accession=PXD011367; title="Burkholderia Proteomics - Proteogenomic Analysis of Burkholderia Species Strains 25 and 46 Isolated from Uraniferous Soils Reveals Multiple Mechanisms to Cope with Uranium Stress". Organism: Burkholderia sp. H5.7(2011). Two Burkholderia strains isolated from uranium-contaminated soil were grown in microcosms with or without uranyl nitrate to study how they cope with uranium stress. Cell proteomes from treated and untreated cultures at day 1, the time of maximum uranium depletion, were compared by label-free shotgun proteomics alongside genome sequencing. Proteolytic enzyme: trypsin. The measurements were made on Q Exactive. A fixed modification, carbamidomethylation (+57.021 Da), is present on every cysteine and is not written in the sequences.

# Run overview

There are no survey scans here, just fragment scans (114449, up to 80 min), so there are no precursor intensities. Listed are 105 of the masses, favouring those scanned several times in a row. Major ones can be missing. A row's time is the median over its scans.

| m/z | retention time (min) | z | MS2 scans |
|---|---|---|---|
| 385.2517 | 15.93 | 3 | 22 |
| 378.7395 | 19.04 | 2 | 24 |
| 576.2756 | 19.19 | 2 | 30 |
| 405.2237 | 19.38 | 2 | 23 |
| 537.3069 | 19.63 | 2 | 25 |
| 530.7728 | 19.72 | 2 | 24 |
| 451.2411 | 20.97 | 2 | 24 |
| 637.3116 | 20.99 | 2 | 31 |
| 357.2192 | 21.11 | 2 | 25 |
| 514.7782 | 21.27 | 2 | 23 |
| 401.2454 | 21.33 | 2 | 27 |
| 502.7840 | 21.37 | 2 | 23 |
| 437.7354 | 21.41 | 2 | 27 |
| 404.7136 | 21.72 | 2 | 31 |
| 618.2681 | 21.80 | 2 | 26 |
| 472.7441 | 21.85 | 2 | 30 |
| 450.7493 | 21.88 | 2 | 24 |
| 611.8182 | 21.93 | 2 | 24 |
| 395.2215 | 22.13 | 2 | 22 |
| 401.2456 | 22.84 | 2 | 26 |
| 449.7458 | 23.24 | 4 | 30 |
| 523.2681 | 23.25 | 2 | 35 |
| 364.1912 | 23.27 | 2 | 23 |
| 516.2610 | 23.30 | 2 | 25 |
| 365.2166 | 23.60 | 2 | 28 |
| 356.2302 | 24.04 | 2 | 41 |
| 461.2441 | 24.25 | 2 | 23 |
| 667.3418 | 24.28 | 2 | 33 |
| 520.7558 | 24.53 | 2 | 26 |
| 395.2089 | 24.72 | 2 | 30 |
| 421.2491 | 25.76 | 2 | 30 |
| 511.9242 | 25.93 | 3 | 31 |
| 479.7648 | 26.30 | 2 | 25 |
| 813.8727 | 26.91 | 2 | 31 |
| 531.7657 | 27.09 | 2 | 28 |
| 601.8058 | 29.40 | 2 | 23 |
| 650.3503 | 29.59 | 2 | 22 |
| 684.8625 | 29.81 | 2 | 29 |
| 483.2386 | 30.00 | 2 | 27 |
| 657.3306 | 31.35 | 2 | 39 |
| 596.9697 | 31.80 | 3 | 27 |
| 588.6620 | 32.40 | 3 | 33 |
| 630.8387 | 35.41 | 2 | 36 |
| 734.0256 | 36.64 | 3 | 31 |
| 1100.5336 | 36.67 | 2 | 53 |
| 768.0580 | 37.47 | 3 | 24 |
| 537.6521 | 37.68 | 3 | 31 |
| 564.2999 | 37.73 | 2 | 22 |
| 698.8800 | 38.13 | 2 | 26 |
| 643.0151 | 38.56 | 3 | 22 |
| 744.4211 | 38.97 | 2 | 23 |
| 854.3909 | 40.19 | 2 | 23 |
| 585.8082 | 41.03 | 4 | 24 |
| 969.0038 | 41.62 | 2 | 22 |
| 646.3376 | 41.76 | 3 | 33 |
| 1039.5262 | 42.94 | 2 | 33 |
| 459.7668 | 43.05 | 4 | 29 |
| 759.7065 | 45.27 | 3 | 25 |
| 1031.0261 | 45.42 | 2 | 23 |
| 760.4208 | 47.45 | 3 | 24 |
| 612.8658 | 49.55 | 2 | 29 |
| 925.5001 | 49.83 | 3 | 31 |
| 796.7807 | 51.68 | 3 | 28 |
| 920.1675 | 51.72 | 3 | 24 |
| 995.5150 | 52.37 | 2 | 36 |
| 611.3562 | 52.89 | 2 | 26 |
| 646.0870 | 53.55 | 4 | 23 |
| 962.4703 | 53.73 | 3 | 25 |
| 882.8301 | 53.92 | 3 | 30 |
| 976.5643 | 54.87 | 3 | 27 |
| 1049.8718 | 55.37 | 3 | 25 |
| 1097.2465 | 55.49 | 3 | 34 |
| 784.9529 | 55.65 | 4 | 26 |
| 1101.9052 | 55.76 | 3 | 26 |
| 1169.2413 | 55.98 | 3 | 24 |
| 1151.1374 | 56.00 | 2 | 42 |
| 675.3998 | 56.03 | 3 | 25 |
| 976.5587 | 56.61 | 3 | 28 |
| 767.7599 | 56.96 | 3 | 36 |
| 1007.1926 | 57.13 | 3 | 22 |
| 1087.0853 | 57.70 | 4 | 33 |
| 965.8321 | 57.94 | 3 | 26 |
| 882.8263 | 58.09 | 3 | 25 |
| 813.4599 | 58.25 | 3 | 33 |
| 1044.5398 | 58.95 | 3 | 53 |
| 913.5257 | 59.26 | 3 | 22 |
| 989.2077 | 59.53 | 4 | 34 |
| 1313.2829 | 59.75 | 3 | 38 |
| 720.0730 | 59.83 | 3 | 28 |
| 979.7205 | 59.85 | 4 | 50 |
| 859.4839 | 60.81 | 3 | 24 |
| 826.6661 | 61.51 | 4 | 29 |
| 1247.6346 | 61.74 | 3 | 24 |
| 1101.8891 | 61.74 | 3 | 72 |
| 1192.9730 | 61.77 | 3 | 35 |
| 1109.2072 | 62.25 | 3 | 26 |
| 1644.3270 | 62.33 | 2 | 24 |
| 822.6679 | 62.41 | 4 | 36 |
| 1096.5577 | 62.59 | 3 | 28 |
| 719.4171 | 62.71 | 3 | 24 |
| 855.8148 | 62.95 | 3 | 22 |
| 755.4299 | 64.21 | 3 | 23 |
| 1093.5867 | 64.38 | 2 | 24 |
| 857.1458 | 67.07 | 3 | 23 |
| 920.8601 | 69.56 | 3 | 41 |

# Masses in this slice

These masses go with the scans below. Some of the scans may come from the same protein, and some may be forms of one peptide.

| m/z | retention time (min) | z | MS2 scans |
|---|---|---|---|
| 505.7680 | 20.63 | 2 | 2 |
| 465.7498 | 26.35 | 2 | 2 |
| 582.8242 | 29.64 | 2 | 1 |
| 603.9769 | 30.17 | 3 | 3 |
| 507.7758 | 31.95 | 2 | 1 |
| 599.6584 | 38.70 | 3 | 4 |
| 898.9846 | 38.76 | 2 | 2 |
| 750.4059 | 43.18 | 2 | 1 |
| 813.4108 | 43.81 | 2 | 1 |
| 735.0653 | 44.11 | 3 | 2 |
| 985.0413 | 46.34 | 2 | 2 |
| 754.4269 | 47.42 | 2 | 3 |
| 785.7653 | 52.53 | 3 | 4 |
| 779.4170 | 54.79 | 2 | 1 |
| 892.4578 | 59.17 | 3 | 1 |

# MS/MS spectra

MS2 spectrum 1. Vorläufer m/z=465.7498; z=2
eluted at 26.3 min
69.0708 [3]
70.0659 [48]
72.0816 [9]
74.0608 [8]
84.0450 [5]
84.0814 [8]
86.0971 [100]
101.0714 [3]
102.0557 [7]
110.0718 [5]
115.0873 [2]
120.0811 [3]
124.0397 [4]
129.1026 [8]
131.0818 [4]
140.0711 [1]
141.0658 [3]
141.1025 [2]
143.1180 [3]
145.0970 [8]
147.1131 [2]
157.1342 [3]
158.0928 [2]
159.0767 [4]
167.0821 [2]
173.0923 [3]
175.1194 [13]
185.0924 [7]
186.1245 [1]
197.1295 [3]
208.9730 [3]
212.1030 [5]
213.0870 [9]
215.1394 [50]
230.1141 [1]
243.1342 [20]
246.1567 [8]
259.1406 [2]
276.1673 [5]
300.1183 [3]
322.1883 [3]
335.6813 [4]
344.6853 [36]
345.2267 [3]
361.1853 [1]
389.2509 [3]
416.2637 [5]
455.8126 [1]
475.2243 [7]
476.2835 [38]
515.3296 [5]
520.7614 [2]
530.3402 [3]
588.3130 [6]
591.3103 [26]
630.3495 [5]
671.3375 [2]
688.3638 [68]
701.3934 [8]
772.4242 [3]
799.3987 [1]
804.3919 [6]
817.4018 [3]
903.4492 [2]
Match: IEPDSLTR, probability 99%
Source protein: Alpha/beta hydrolase (JAO13_03955, A0A8I1ALX8, Burkholderia cepacia)
Peak assignments:
175.12 → y1
276.17 → y2
389.25 → y3
476.28 → y4
591.31 → y5
688.36 → y6
344.69 → y6++
817.40 → y7
243.13 → b2
158.09 → y1-NH3
259.14 → y2-NH3
671.34 → y6-NH3
335.68 → y6-H2O++
799.40 → y7-H2O
215.14 → a2
185.09 → int PD-CO
213.09 → int PD
300.12 → int PDS
70.07 → imm. P
74.06 → imm. T
84.05 → imm. E-H2O
86.10 → imm. L/I
102.06 → imm. E

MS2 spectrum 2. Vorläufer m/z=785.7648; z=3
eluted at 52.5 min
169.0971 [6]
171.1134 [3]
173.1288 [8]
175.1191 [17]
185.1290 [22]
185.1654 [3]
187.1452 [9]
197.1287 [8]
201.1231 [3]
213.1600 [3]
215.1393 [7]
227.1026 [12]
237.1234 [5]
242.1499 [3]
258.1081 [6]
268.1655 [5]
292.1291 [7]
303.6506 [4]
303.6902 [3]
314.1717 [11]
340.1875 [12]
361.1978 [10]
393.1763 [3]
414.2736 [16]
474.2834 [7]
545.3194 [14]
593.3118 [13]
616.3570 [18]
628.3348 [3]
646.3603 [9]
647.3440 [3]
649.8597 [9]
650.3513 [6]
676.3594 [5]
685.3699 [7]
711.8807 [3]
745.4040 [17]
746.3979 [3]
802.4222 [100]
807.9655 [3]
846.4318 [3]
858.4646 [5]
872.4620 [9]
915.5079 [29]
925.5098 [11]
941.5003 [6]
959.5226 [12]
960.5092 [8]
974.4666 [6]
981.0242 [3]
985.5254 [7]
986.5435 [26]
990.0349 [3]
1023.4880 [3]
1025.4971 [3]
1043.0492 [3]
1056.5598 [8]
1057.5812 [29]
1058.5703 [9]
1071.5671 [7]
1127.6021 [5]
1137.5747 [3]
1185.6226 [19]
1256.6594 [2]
Match: IAEPFKATTPELAALGEAALWR, probability 50%; or IAEPFKATTPELAAIGEAALWR, probability 50%
I/L variants: identical fragment masses.
Source protein: Alpha/beta hydrolase (JAO13_03955, A0A8I1ALX8, Burkholderia cepacia)
Peak assignments for the leading candidate:
175.12 → y1
361.20 → y2
474.28 → y3
545.32 → y4
616.36 → y5
745.40 → y6
802.42 → y7
915.51 → y8
986.54 → y9
1057.58 → y10
650.35 → y12++
185.13 → b2
314.17 → b3
858.46 → b8
959.52 → b9
1185.62 → b11
593.31 → b11++
649.86 → b12++
685.37 → b13++
941.50 → b19++
676.36 → b13-H2O++
711.88 → b14-H2O++
171.11 → int LG
227.10 → int EP
242.15 → int ALG
258.11 → int GEA
340.19 → int PEL
646.36 → int PFKATT

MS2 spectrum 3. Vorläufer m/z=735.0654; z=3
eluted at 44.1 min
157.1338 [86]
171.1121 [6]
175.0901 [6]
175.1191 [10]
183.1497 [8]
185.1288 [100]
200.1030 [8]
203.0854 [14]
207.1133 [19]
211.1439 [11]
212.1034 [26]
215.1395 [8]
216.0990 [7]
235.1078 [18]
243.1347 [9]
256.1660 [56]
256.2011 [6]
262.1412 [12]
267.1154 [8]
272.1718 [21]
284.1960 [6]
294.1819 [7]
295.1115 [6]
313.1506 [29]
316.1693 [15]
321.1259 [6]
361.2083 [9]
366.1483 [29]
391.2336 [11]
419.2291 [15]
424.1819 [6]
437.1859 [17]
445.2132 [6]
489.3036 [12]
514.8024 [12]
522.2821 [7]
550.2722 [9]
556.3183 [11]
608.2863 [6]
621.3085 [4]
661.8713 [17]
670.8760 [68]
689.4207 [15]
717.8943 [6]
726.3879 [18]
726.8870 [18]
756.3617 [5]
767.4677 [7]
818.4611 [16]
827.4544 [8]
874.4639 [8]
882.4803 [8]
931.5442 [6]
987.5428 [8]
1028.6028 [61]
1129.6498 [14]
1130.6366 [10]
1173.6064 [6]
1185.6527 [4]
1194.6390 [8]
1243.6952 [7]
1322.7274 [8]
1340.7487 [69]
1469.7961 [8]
Match: ALAYMALEPNTPIESIKVDK, probability 99%
Source protein: 3-isopropylmalate dehydratase large subunit (leuC, A0AA88Z0W0, Burkholderia cepacia)
Peak assignments:
262.14 → y2
361.21 → y3
489.30 → y4
689.42 → y6
818.46 → y7
931.54 → y8
1028.60 → y9
514.80 → y9++
1129.65 → y10
1243.70 → y11
1340.75 → y12
670.88 → y12++
1469.80 → y13
827.45 → y15++
185.13 → b2
256.17 → b3
419.23 → b4
550.27 → b5
621.31 → b6
556.32 → y10-H2O++
1322.73 → y12-H2O
661.87 → y12-H2O++
726.39 → y13-H2O++
726.89 → y13-NH3++
157.13 → a2
391.23 → a4
175.09 → int MA-CO
183.15 → int PI-CO
203.09 → int MA
207.11 → int AY-CO
211.14 → int PI
212.10 → int PN
215.14 → int LE-CO
216.10 → int NT
235.11 → int AY
243.13 → int LE
267.12 → int YM-CO
295.11 → int YM
313.15 → int PNT
316.17 → int MAL
366.15 → int AYM
437.19 → int AYMA
445.21 → int MALE

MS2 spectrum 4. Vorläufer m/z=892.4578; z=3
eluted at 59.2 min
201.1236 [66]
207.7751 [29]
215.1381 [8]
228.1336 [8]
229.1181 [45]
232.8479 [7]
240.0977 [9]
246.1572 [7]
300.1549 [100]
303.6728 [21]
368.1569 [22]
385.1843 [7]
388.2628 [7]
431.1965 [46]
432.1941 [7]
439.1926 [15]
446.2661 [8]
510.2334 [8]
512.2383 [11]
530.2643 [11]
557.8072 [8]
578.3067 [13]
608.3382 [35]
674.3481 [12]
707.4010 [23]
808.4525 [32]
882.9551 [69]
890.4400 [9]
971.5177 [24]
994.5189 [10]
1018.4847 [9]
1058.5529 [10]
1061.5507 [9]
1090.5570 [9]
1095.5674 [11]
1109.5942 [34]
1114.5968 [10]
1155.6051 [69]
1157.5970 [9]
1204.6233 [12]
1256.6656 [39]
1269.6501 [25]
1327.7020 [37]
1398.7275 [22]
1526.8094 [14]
Match: DIAMVFQDALTSLNPSYTVGYQIK at M+1, probability 98%
Source protein: Peptide ABC transporter ATP-binding protein (dppD, A0AAU8UV66, Burkholderia ubonensis)
Peak assignments:
608.34 → y5
707.40 → y6
808.45 → y7
971.52 → y8
1058.55 → y9
1155.61 → y10
578.31 → y10++
1269.65 → y11
229.12 → b2
300.15 → b3
431.20 → b4
530.26 → b5
201.12 → a2
215.14 → int LT
228.13 → int LN

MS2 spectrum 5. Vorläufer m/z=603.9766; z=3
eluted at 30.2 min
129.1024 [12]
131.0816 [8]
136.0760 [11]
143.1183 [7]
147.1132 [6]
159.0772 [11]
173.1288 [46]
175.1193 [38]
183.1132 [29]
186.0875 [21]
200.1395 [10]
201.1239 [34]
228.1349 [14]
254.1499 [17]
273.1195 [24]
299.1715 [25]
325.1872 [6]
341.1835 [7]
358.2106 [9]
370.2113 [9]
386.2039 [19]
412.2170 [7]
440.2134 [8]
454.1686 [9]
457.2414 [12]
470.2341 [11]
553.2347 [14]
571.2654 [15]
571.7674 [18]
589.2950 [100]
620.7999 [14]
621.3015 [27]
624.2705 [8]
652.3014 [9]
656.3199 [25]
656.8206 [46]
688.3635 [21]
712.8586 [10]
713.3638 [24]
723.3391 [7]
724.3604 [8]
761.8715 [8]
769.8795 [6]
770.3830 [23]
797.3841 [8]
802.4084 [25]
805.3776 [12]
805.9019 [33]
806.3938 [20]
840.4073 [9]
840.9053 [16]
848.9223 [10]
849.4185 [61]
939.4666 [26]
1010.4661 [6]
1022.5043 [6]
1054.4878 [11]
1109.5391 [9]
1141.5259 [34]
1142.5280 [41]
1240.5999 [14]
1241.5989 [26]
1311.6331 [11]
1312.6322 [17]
Match: ISANLAVSDHNVPTTDR, probability 99%
Source protein: 3-isopropylmalate dehydratase large subunit (leuC, A0AA88Z0W0, Burkholderia cepacia)
Peak assignments:
175.12 → y1
589.30 → y5
688.36 → y6
802.41 → y7
939.47 → y8
470.23 → y8++
1054.49 → y9
1141.53 → y10
571.27 → y10++
1240.60 → y11
620.80 → y11++
1311.63 → y12
656.32 → y12++
712.86 → y13++
769.88 → y14++
848.92 → y16++
201.12 → b2
386.20 → b4
273.12 → y2-NH3
840.41 → y16-NH3++
183.11 → b2-H2O
254.15 → b3-H2O
173.13 → a2
358.21 → a4
131.08 → int SA-CO
159.08 → int SA
186.09 → int AN
200.14 → int NL-CO
228.13 → int NL
299.17 → int ANL
370.21 → int ANLA
412.22 → int NVPT
454.17 → int SDHN
571.77 → y10++ M+1
840.91 → y16-NH3++ M+1
1142.53 → y10 M+1

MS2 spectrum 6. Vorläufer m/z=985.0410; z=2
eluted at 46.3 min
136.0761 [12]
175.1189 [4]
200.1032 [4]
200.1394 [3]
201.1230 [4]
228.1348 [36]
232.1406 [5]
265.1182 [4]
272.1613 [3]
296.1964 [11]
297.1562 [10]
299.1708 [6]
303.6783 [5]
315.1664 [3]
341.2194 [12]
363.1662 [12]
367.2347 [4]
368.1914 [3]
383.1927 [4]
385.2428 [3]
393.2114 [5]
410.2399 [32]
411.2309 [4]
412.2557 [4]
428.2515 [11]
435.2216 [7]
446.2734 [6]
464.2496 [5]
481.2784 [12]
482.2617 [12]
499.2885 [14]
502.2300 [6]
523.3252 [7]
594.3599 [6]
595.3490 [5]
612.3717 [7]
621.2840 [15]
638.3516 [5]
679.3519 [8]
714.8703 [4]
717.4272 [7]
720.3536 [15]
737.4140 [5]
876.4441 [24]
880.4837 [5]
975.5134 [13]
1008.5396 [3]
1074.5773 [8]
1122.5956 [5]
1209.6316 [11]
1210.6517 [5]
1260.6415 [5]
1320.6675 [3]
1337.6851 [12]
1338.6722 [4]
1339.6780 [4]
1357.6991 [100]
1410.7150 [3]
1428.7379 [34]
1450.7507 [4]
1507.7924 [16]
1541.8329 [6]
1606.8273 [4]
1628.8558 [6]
Match: INLSIAPGEVVGVVGESGSGK, probability 99%
Source protein: Peptide ABC transporter ATP-binding protein (dppD, A0AAU8UV66, Burkholderia ubonensis)
Peak assignments:
435.22 → y5
621.28 → y7
720.35 → y8
876.44 → y10
975.51 → y11
1074.58 → y12
1260.64 → y14
1357.70 → y15
679.35 → y15++
1428.74 → y16
714.87 → y16++
1541.83 → y17
1628.86 → y18
228.13 → b2
341.22 → b3
428.25 → b4
612.37 → b6
1339.68 → y15-H2O
1410.72 → y16-H2O
410.24 → b4-H2O
523.33 → b5-H2O
594.36 → b6-H2O
595.35 → b6-NH3
200.14 → a2
201.12 → int LS
272.16 → int SIA
297.16 → int NLS-H2O
315.17 → int NLS
383.19 → int PGEV
385.24 → int LSIA
482.26 → int PGEVV
Further peaks fit a co-eluting peptide: QAYVGLDSDRFGTLTLGR, 2+, precursor 985.02. Ions: y1 175.12, b2 200.10, y2 232.14, b3 363.17, y4 446.27, y7 717.43, y12 1337.69, y14 1507.79

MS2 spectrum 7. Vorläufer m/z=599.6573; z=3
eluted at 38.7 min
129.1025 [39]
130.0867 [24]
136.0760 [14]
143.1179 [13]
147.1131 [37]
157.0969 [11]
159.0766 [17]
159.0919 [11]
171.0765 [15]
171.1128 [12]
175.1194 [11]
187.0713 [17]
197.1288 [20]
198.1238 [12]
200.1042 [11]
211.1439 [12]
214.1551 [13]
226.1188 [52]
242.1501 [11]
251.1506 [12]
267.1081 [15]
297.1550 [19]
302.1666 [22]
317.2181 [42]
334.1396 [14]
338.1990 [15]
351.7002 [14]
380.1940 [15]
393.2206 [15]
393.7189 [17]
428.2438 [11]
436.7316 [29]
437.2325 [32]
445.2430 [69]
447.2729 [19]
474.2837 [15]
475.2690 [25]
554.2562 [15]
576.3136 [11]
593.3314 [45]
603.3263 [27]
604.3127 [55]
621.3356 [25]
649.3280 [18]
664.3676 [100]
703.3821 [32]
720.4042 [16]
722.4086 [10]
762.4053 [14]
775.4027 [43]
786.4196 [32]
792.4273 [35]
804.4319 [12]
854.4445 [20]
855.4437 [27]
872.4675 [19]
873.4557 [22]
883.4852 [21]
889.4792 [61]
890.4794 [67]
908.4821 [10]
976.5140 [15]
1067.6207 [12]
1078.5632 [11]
Match: QLLHEVTSPQAFEGLK, probability 99%
Source protein: 3-isopropylmalate dehydratase large subunit (leuC, A0AA88Z0W0, Burkholderia cepacia)
Peak assignments:
147.11 → y1
317.22 → y3
593.33 → y5
664.37 → y6
792.43 → y7
889.48 → y8
445.24 → y8++
976.51 → y9
242.15 → b2
621.34 → b5
720.40 → b6
908.48 → b8
129.10 → y1-H2O
130.09 → y1-NH3
775.40 → y7-NH3
436.73 → y8-NH3++
474.28 → b4-H2O
475.27 → b4-NH3
603.33 → b5-H2O
604.31 → b5-NH3
302.17 → b5-H2O++
703.38 → b6-NH3
351.70 → b6-H2O++
804.43 → b7-NH3
890.48 → b8-H2O
214.16 → a2
143.12 → int GL-CO
159.08 → int EG-CO
171.11 → int GL
187.07 → int EG
198.12 → int PQ-CO
200.10 → int QA
226.12 → int PQ
251.15 → int LH
267.11 → int HE
297.16 → int PQA
334.14 → int FEG
380.19 → int LHE
437.23 → y8-NH3++ M+1

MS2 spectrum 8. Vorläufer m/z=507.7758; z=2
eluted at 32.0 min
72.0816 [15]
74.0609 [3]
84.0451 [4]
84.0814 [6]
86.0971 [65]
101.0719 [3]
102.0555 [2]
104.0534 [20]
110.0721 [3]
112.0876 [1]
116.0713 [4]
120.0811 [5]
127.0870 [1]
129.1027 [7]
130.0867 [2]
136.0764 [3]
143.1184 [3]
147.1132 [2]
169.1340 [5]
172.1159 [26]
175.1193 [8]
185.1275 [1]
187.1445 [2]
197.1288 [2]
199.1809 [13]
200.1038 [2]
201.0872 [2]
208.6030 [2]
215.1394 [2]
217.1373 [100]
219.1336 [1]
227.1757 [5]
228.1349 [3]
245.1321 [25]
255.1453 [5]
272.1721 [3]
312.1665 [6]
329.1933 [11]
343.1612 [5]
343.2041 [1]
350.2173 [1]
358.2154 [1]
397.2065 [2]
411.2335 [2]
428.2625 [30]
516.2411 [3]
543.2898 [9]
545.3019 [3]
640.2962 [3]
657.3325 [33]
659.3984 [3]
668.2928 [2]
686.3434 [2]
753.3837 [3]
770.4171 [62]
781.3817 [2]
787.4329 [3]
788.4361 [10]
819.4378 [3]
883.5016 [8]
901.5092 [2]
Match: MIINDVGPR, probability 99%
Source protein: a variant or close relative of Alpha/beta hydrolase (JAO13_03955, A0A8I1ALX8, Burkholderia cepacia)
Peak assignments:
175.12 → y1
272.17 → y2
329.19 → y3
428.26 → y4
543.29 → y5
657.33 → y6
770.42 → y7
883.50 → y8
245.13 → b2
358.22 → b3
255.15 → y2-NH3
312.17 → y3-NH3
411.23 → y4-NH3
753.38 → y7-NH3
217.14 → a2
199.18 → int II-CO
227.18 → int II
228.13 → int IN
343.16 → int IND
72.08 → imm. V
86.10 → imm. L/I
104.05 → imm. M
112.09 → imm. R-NH3

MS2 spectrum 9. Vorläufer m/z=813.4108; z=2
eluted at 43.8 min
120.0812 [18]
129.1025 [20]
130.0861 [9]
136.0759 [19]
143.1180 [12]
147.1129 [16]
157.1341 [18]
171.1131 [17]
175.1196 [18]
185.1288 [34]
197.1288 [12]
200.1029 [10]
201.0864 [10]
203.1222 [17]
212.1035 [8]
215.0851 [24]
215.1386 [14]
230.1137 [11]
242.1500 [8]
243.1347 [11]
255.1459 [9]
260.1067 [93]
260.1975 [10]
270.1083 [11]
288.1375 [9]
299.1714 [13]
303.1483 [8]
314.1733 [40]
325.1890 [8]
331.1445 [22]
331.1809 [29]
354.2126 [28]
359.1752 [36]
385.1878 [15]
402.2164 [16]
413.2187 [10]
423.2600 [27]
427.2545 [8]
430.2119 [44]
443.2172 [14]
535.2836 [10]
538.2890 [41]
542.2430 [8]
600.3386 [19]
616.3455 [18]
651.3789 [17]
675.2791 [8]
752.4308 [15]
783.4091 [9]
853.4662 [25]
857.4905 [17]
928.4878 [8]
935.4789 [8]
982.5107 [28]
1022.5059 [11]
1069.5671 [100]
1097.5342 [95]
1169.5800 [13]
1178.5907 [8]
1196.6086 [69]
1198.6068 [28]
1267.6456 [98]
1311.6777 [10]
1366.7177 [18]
Match: none found

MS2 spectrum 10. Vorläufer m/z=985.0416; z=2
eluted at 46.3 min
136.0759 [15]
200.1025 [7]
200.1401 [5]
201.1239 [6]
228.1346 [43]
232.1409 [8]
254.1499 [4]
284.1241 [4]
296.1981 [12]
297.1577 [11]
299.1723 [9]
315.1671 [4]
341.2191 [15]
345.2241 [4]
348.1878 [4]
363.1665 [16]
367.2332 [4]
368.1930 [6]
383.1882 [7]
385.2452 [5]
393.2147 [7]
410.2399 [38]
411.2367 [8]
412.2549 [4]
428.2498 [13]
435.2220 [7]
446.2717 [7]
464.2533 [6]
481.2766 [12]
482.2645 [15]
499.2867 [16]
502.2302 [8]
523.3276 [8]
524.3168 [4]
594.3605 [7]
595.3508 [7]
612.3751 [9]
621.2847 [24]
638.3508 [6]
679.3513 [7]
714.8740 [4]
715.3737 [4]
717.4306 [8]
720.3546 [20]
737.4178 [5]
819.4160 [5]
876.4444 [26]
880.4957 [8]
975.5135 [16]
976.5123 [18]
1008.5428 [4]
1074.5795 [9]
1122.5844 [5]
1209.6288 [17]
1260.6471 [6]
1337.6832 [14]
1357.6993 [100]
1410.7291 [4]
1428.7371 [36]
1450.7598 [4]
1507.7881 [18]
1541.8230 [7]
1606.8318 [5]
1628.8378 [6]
Same precursor as scan 6 and at about the same time. Recurring here: that scan's y11, y12, y14, y15, y15++, y16, y16++ and y17.
Match: INLSIAPGEVVGVVGESGSGK, probability 99%
Source protein: Peptide ABC transporter ATP-binding protein (dppD, A0AAU8UV66, Burkholderia ubonensis)
Peak assignments:
348.19 → y4
435.22 → y5
621.28 → y7
720.35 → y8
819.42 → y9
876.44 → y10
975.51 → y11
1074.58 → y12
1260.65 → y14
1357.70 → y15
679.35 → y15++
1428.74 → y16
714.87 → y16++
1541.82 → y17
228.13 → b2
341.22 → b3
428.25 → b4
612.38 → b6
1410.73 → y16-H2O
410.24 → b4-H2O
523.33 → b5-H2O
594.36 → b6-H2O
595.35 → b6-NH3
200.14 → a2
201.12 → int LS
284.12 → int PGE
297.16 → int NLS-H2O
315.17 → int NLS
385.25 → int LSIA
482.26 → int PGEVV
715.37 → y16++ M+1
976.51 → y11 M+1
Further peaks fit a co-eluting peptide: QAYVGLDSDRFGTLTLGR, 2+, precursor 985.02. Ions: b2 200.10, y2 232.14, y3 345.22, b3 363.17, y4 446.27, y7 717.43, y12 1337.68, y13 1450.76, y14 1507.79

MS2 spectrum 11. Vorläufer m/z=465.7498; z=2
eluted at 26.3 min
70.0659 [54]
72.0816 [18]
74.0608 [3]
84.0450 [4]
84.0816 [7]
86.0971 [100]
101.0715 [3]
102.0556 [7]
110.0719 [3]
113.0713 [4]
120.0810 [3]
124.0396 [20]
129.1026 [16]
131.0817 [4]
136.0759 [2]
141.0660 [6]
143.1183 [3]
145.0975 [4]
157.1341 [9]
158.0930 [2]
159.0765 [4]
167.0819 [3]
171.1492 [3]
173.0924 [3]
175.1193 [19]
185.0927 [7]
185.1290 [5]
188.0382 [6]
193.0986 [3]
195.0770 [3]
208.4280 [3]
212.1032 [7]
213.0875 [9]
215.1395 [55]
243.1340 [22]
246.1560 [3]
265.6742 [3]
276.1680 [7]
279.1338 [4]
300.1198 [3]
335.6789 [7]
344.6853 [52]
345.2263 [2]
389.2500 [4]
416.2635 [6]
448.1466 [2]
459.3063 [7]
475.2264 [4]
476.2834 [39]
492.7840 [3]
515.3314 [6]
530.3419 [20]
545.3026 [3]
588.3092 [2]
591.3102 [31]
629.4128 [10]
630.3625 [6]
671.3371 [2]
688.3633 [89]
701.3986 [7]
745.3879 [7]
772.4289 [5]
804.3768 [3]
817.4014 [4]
The same precursor as scan 1 and at about the same time. Shared peaks include scan 1's y1, y2, y3, y4, y5, y6, y6++ and y7.
Match: IEPDSLTR, probability 99%
Source protein: Alpha/beta hydrolase (JAO13_03955, A0A8I1ALX8, Burkholderia cepacia)
Peak assignments:
175.12 → y1
276.17 → y2
389.25 → y3
476.28 → y4
591.31 → y5
688.36 → y6
344.69 → y6++
817.40 → y7
243.13 → b2
158.09 → y1-NH3
671.34 → y6-NH3
335.68 → y6-H2O++
215.14 → a2
185.09 → int PD-CO
213.09 → int PD
300.12 → int PDS
70.07 → imm. P
74.06 → imm. T
84.05 → imm. E-H2O
86.10 → imm. L/I
102.06 → imm. E

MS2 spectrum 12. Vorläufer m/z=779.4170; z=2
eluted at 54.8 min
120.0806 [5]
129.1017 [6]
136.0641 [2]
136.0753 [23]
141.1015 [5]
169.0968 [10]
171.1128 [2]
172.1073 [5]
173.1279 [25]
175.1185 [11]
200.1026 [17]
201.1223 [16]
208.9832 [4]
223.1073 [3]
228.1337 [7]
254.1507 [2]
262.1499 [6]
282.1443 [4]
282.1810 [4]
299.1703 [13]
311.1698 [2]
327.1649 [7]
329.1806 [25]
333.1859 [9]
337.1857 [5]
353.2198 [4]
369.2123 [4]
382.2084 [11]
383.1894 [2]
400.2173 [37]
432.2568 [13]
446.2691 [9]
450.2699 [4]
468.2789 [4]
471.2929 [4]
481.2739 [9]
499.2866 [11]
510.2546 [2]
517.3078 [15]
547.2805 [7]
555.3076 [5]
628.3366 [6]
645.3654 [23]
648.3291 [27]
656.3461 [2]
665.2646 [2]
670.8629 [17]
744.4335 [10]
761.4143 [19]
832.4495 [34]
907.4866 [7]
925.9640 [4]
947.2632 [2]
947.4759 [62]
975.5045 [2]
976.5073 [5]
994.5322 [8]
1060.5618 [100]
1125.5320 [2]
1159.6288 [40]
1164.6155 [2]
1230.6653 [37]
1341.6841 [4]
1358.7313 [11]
Match: no reliable match

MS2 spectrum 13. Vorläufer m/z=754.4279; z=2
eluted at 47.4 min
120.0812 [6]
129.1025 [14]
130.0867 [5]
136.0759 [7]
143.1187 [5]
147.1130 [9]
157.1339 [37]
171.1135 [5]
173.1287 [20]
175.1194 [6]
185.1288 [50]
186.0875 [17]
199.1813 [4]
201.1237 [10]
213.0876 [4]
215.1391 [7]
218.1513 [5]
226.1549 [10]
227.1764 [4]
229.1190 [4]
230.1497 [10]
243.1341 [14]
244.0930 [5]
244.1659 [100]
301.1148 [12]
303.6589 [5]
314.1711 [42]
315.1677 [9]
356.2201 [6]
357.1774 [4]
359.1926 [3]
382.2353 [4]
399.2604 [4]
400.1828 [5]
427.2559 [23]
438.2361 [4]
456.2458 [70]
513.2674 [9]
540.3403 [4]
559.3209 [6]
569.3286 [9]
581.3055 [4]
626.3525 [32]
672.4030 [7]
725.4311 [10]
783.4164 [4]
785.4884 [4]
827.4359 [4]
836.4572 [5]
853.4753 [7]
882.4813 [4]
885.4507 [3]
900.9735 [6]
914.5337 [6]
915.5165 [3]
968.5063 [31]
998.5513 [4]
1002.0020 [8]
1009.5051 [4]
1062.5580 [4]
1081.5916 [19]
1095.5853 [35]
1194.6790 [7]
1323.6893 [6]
Match: ALELLDQVGIPDPK, probability 99%
Source protein: Peptide ABC transporter ATP-binding protein (dppD, A0AAU8UV66, Burkholderia ubonensis)
Peak assignments:
147.11 → y1
244.17 → y2
359.19 → y3
456.25 → y4
569.33 → y5
626.35 → y6
853.48 → y8
968.51 → y9
1081.59 → y10
1194.68 → y11
185.13 → b2
314.17 → b3
427.26 → b4
540.34 → b5
129.10 → y1-H2O
130.09 → y1-NH3
226.15 → y2-H2O
438.24 → y4-H2O
836.46 → y8-NH3
157.13 → a2
399.26 → a4
143.12 → int GI-CO
171.11 → int GI
199.18 → int LL-CO
213.09 → int PD
215.14 → int LE-CO
227.18 → int LL
229.12 → int LD
243.13 → int LE
244.09 → int DQ
356.22 → int LEL
357.18 → int LDQ
400.18 → int DQVG
Further peaks fit a co-eluting peptide: TVNMM[Oxidation]ELINNIAK, 2+, precursor 753.89. Ions: b2 201.12, y2 218.15, b3 315.17, y5 559.32, y6 672.40, y7 785.49, y8 914.53

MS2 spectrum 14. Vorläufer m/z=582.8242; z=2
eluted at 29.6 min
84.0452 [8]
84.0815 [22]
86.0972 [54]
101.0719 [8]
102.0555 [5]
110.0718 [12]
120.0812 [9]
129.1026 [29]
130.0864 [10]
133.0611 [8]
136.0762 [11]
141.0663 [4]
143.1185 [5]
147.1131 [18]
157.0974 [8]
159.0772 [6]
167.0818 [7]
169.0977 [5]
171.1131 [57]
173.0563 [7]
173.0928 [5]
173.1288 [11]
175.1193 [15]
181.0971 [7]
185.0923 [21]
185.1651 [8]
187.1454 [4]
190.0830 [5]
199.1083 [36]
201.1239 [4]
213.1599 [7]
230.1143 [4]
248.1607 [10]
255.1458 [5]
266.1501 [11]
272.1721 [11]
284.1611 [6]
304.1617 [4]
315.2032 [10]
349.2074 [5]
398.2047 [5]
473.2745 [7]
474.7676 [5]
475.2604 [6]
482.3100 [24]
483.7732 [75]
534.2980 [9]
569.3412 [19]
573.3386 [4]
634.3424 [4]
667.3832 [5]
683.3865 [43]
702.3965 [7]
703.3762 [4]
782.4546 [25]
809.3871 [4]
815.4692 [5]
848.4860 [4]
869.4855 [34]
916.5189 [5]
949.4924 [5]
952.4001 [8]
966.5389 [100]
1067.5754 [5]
Match: PTPSVNSPIPR, probability 40%; or PTSPVNSPIPR, probability 35%
The order of two neighbouring residues is in doubt.
Peak assignments for the leading candidate:
175.12 → y1
272.17 → y2
482.31 → y4
569.34 → y5
683.39 → y6
782.45 → y7
869.49 → y8
966.54 → y9
483.77 → y9++
534.30 → y10++
199.11 → b2
255.15 → y2-NH3
474.77 → y9-H2O++
475.26 → y9-NH3++
181.10 → b2-H2O
171.11 → a2
157.10 → int PS-CO
167.08 → int PS-H2O
185.09 → int PS
266.15 → int PSV-H2O
284.16 → int PSV
398.20 → int PSVN
86.10 → imm. L/I

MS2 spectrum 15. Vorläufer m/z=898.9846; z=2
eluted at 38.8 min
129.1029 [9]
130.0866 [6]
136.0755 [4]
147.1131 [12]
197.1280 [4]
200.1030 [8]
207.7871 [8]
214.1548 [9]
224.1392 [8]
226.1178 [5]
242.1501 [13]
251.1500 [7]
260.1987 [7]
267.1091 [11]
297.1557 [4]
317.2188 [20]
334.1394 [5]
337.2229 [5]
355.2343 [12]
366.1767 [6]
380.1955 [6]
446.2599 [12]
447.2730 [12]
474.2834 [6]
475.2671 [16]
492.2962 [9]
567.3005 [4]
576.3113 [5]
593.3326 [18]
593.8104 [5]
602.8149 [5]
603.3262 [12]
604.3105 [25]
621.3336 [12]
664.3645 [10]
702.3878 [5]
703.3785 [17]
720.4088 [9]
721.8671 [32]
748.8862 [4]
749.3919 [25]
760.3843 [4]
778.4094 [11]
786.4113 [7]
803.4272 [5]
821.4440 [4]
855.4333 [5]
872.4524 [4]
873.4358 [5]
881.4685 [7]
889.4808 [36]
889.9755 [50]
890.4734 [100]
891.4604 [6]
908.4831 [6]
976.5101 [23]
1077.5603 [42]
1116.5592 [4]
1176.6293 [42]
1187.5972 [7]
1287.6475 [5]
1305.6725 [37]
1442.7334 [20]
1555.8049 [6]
Same neutral mass as scan 7, at another charge and at about the same time. Shared peaks include that scan's b6, b8, y1, y3, y5, y6, y8 and y9.
Match: QLLHEVTSPQAFEGLK, probability 99%
Source protein: 3-isopropylmalate dehydratase large subunit (leuC, A0AA88Z0W0, Burkholderia cepacia)
Peak assignments:
147.11 → y1
260.20 → y2
317.22 → y3
446.26 → y4
593.33 → y5
664.36 → y6
889.48 → y8
976.51 → y9
1077.56 → y10
1176.63 → y11
1305.67 → y12
1442.73 → y13
721.87 → y13++
1555.80 → y14
778.41 → y14++
242.15 → b2
355.23 → b3
492.30 → b4
621.33 → b5
720.41 → b6
821.44 → b7
908.48 → b8
567.30 → b10++
602.81 → b11++
129.10 → y1-H2O
130.09 → y1-NH3
576.31 → y5-NH3
872.45 → y8-NH3
1287.65 → y12-H2O
224.14 → b2-H2O
337.22 → b3-H2O
474.28 → b4-H2O
475.27 → b4-NH3
603.33 → b5-H2O
604.31 → b5-NH3
702.39 → b6-H2O
703.38 → b6-NH3
891.46 → b8-NH3
1116.56 → b10-NH3
1187.60 → b11-NH3
593.81 → b11-H2O++
760.38 → b14-H2O++
214.15 → a2
889.98 → precursor-H2O++
890.47 → precursor-NH3++
200.10 → int QA
226.12 → int PQ
251.15 → int LH
267.11 → int HE
297.16 → int PQA
334.14 → int FEG
366.18 → int HEV
380.20 → int LHE

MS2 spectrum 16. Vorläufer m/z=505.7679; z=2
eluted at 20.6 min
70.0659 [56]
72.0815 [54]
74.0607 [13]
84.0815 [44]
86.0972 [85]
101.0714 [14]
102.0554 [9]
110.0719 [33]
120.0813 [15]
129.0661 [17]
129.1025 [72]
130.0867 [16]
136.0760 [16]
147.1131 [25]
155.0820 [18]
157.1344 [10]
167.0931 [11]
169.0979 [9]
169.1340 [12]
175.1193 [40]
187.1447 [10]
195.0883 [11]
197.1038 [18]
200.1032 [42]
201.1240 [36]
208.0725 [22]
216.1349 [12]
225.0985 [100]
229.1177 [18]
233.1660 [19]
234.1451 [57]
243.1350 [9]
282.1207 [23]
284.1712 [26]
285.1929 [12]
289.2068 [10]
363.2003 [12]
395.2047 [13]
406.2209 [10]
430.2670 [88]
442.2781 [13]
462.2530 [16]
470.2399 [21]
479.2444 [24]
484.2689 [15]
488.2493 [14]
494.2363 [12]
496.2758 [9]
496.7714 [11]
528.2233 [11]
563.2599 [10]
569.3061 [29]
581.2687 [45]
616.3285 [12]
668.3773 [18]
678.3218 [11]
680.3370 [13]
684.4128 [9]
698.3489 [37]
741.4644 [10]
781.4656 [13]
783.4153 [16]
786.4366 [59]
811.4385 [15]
Match: SHGIADPVSK, probability 99%
Source protein: 3-isopropylmalate dehydratase large subunit (leuC, A0AA88Z0W0, Burkholderia cepacia)
Peak assignments:
147.11 → y1
234.15 → y2
430.27 → y4
616.33 → y6
786.44 → y8
462.25 → y9++
225.10 → b2
282.12 → b3
395.20 → b4
581.27 → b6
678.32 → b7
129.10 → y1-H2O
130.09 → y1-NH3
216.13 → y2-H2O
563.26 → b6-H2O
197.10 → a2
167.09 → int HG-CO
195.09 → int HG
70.07 → imm. P
72.08 → imm. V
84.08 → imm. K-NH3
86.10 → imm. L/I
110.07 → imm. H

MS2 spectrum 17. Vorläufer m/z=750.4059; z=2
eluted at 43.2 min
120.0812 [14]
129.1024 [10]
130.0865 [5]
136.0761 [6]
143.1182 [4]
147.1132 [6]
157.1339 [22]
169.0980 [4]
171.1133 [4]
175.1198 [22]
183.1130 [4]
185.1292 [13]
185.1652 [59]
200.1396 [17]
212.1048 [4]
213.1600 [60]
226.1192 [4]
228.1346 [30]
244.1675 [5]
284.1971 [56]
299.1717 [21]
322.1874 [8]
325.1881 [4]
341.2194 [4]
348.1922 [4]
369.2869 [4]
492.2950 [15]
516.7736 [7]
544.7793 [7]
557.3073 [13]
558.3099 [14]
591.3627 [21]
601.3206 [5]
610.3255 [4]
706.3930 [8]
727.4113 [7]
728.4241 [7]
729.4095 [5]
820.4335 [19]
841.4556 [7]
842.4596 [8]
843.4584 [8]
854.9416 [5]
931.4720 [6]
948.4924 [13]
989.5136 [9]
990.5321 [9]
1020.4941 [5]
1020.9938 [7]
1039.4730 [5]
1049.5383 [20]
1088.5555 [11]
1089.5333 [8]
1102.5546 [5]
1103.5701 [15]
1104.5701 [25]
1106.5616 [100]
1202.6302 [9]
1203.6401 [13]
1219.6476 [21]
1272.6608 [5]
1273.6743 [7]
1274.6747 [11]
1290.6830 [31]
Match: NLAVNFNGLPAVDR, probability 99%
Source protein: Peptide ABC transporter ATP-binding protein (dppD, A0AAU8UV66, Burkholderia ubonensis)
Peak assignments:
175.12 → y1
557.31 → y5
727.41 → y7
841.46 → y8
1102.55 → y10
601.32 → y11++
1272.66 → y12
228.13 → b2
299.17 → b3
200.14 → a2
120.08 → imm. F
1273.67 → y12 M+1

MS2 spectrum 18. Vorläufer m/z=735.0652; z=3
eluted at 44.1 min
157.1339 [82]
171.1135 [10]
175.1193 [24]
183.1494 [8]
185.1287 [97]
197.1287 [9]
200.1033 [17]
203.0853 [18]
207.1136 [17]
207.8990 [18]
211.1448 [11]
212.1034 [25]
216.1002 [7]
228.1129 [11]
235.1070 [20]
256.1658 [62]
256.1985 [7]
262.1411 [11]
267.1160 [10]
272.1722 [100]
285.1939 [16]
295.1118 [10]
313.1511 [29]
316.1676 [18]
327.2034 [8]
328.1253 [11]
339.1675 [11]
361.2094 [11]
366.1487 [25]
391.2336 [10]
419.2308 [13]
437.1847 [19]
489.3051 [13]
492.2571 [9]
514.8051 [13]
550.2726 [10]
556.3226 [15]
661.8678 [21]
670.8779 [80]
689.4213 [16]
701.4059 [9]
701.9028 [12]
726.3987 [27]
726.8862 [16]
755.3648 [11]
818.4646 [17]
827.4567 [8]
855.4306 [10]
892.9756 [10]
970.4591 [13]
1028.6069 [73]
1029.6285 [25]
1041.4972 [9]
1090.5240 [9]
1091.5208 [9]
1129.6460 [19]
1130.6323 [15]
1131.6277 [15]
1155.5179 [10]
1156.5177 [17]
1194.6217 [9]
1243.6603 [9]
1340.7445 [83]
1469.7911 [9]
Same precursor as scan 3 and at about the same time. Recurring here: that scan's y7, y9, y9++, y10, y12, y12++, y13 and y15++.
Match: ALAYMALEPNTPIESIKVDK, probability 99%
Source protein: 3-isopropylmalate dehydratase large subunit (leuC, A0AA88Z0W0, Burkholderia cepacia)
Peak assignments:
262.14 → y2
361.21 → y3
489.31 → y4
689.42 → y6
818.46 → y7
1028.61 → y9
514.81 → y9++
1129.65 → y10
1340.74 → y12
670.88 → y12++
1469.79 → y13
827.46 → y15++
892.98 → y16++
185.13 → b2
256.17 → b3
419.23 → b4
550.27 → b5
556.32 → y10-H2O++
661.87 → y12-H2O++
726.40 → y13-H2O++
726.89 → y13-NH3++
157.13 → a2
391.23 → a4
183.15 → int PI-CO
203.09 → int MA
207.11 → int AY-CO
211.14 → int PI
212.10 → int PN
216.10 → int NT
235.11 → int AY
267.12 → int YM-CO
295.11 → int YM
313.15 → int PNT
316.17 → int MAL
366.15 → int AYM
437.18 → int AYMA

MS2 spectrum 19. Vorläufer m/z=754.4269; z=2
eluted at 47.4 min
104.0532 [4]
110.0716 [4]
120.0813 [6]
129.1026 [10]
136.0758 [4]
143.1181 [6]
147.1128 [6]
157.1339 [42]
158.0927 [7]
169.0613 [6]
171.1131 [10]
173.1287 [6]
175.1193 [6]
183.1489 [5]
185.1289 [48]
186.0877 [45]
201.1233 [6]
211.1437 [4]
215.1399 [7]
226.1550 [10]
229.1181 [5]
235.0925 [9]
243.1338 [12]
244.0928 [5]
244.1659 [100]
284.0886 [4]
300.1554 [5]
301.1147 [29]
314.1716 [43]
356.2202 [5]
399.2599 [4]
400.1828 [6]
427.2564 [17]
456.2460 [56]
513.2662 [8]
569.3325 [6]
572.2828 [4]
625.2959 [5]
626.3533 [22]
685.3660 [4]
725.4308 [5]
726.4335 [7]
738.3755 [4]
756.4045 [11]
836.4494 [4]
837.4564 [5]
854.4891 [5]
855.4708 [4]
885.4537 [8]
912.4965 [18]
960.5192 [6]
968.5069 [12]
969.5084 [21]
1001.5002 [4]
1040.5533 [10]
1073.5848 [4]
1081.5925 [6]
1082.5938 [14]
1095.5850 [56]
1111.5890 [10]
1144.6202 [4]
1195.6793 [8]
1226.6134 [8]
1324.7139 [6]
Same precursor as scan 13 and at about the same time. Recurring here: scan 13's b4, y1, y2, y4, y5, y6, y9 and y10.
Match: ALELLDQVGIPDPK, probability 99%
Source protein: Peptide ABC transporter ATP-binding protein (dppD, A0AAU8UV66, Burkholderia ubonensis)
Peak assignments:
147.11 → y1
244.17 → y2
456.25 → y4
569.33 → y5
626.35 → y6
968.51 → y9
1081.59 → y10
185.13 → b2
314.17 → b3
427.26 → b4
129.10 → y1-H2O
226.16 → y2-H2O
836.45 → y8-NH3
157.13 → a2
399.26 → a4
143.12 → int GI-CO
171.11 → int GI
183.15 → int IP-CO
201.12 → int LD-CO
211.14 → int IP
215.14 → int LE-CO
229.12 → int LD
243.13 → int LE
244.09 → int DQ
356.22 → int LEL
400.18 → int DQVG
Further peaks fit a co-eluting peptide: NADIPIFLYGETR, 2+, precursor 754.89. Ions: y1 175.12, b2 186.09, b3 301.11, y5 625.30, y6 738.38, y7 885.45, y9 1095.59

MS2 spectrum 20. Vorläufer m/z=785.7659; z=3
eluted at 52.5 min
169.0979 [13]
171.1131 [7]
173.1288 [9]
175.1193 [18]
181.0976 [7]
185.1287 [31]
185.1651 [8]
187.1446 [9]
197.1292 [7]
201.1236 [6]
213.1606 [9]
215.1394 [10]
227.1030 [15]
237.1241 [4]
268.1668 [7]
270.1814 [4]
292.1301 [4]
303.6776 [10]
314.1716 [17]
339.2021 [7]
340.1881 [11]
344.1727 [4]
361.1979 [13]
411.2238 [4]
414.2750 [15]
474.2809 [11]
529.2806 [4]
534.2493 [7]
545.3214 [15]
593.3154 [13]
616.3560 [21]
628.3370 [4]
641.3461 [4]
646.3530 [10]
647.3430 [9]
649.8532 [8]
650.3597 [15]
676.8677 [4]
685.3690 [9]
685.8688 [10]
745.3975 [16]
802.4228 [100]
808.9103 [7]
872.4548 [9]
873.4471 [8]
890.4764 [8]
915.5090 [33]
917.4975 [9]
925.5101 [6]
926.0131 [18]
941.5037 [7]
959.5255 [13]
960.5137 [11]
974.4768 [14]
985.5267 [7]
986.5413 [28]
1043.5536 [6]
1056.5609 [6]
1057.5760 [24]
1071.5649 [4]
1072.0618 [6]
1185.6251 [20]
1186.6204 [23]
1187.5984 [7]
Match: IAEPFKATTPELAALGEAALWR, probability 50%; or IAEPFKATTPELAAIGEAALWR, probability 50%
I/L variants: identical fragment masses.
Source protein: Alpha/beta hydrolase (JAO13_03955, A0A8I1ALX8, Burkholderia cepacia)
Peak assignments for the leading candidate:
175.12 → y1
361.20 → y2
474.28 → y3
545.32 → y4
616.36 → y5
745.40 → y6
802.42 → y7
915.51 → y8
986.54 → y9
1057.58 → y10
650.36 → y12++
185.13 → b2
314.17 → b3
411.22 → b4
959.53 → b9
1056.56 → b10
1185.63 → b11
593.32 → b11++
649.85 → b12++
685.37 → b13++
941.50 → b19++
344.17 → y2-NH3
641.35 → b12-NH3++
676.87 → b13-NH3++
171.11 → int LG
227.10 → int EP
340.19 → int PEL
646.35 → int PFKATT
685.87 → b13++ M+1
1186.62 → b11 M+1

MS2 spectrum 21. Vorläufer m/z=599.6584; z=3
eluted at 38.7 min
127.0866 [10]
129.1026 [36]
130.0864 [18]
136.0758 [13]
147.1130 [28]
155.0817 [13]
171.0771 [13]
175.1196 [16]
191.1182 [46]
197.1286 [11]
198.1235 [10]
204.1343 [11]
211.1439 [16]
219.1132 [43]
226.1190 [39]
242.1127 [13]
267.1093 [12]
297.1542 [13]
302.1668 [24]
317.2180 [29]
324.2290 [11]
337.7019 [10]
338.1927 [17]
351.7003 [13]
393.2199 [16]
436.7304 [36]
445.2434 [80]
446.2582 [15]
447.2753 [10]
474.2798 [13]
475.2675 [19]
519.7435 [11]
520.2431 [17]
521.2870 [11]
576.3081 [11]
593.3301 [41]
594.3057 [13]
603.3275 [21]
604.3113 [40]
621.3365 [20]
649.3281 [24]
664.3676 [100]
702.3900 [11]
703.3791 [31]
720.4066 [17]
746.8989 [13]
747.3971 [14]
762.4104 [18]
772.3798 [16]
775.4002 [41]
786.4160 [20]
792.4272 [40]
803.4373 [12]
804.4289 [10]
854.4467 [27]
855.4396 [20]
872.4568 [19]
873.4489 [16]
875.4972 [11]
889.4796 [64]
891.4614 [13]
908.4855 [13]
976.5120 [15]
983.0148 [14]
Same neutral mass as scan 15, in a different charge state and at about the same time. The peaks in common include that scan's b8, y1, y3, y4, y5, y6, y8 and y9.
Match: QLLHEVTSPQAFEGLK, probability 99%
Source protein: 3-isopropylmalate dehydratase large subunit (leuC, A0AA88Z0W0, Burkholderia cepacia)
Peak assignments:
147.11 → y1
317.22 → y3
446.26 → y4
593.33 → y5
664.37 → y6
792.43 → y7
889.48 → y8
445.24 → y8++
976.51 → y9
621.34 → b5
720.41 → b6
908.49 → b8
129.10 → y1-H2O
130.09 → y1-NH3
576.31 → y5-NH3
775.40 → y7-NH3
872.46 → y8-NH3
436.73 → y8-NH3++
474.28 → b4-H2O
475.27 → b4-NH3
603.33 → b5-H2O
604.31 → b5-NH3
302.17 → b5-H2O++
702.39 → b6-H2O
703.38 → b6-NH3
351.70 → b6-H2O++
803.44 → b7-H2O
804.43 → b7-NH3
891.46 → b8-NH3
594.31 → b11-NH3++
191.12 → int AF-CO
198.12 → int PQ-CO
219.11 → int AF
226.12 → int PQ
267.11 → int HE
297.15 → int PQA

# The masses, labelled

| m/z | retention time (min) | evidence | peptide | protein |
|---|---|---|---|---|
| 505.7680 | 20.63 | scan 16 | SHGIADPVSK | leuC |
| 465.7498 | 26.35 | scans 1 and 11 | IEPDSLTR | Alpha/beta hydrolase (A0A8I1ALX8) |
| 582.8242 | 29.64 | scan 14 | PTPSVNSPIPR (only a guess) | - |
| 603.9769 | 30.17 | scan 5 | ISANLAVSDHNVPTTDR | leuC |
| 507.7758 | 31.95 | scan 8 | MIINDVGPR | a variant or close relative of Alpha/beta hydrolase (A0A8I1ALX8) |
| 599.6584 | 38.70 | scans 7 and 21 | QLLHEVTSPQAFEGLK | leuC |
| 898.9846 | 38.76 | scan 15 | QLLHEVTSPQAFEGLK | leuC |
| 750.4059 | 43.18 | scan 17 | NLAVNFNGLPAVDR | dppD |
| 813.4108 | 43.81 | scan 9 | no label | - |
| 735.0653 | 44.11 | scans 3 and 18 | ALAYMALEPNTPIESIKVDK | leuC |
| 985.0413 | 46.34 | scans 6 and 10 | INLSIAPGEVVGVVGESGSGK | dppD |
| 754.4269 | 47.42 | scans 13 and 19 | ALELLDQVGIPDPK | dppD |
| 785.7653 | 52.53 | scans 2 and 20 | IAEPFKATTPELAALGEAALWR (I or L uncertain) | Alpha/beta hydrolase (A0A8I1ALX8) |
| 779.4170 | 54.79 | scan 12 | no label | - |
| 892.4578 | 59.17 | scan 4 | DIAMVFQDALTSLNPSYTVGYQIK at M+1 | dppD |

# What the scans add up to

- Scans 1, 2, 8, 11 and 20: 3 peptides of Alpha/beta hydrolase (JAO13_03955, A0A8I1ALX8, Burkholderia cepacia) or of its close relatives.
- Scans 3, 5, 7, 15, 16, 18 and 21: 4 peptides of 3-isopropylmalate dehydratase large subunit (leuC, A0AA88Z0W0, Burkholderia cepacia). These scans cover residues 30-45, 54-80 and 322-341 of its 469 residues.
- Scans 4, 6, 10, 13, 17 and 19: 4 peptides of Peptide ABC transporter ATP-binding protein (dppD, A0AAU8UV66, Burkholderia ubonensis). These scans cover residues 10-44, 88-111 and 129-142 of its 332 residues.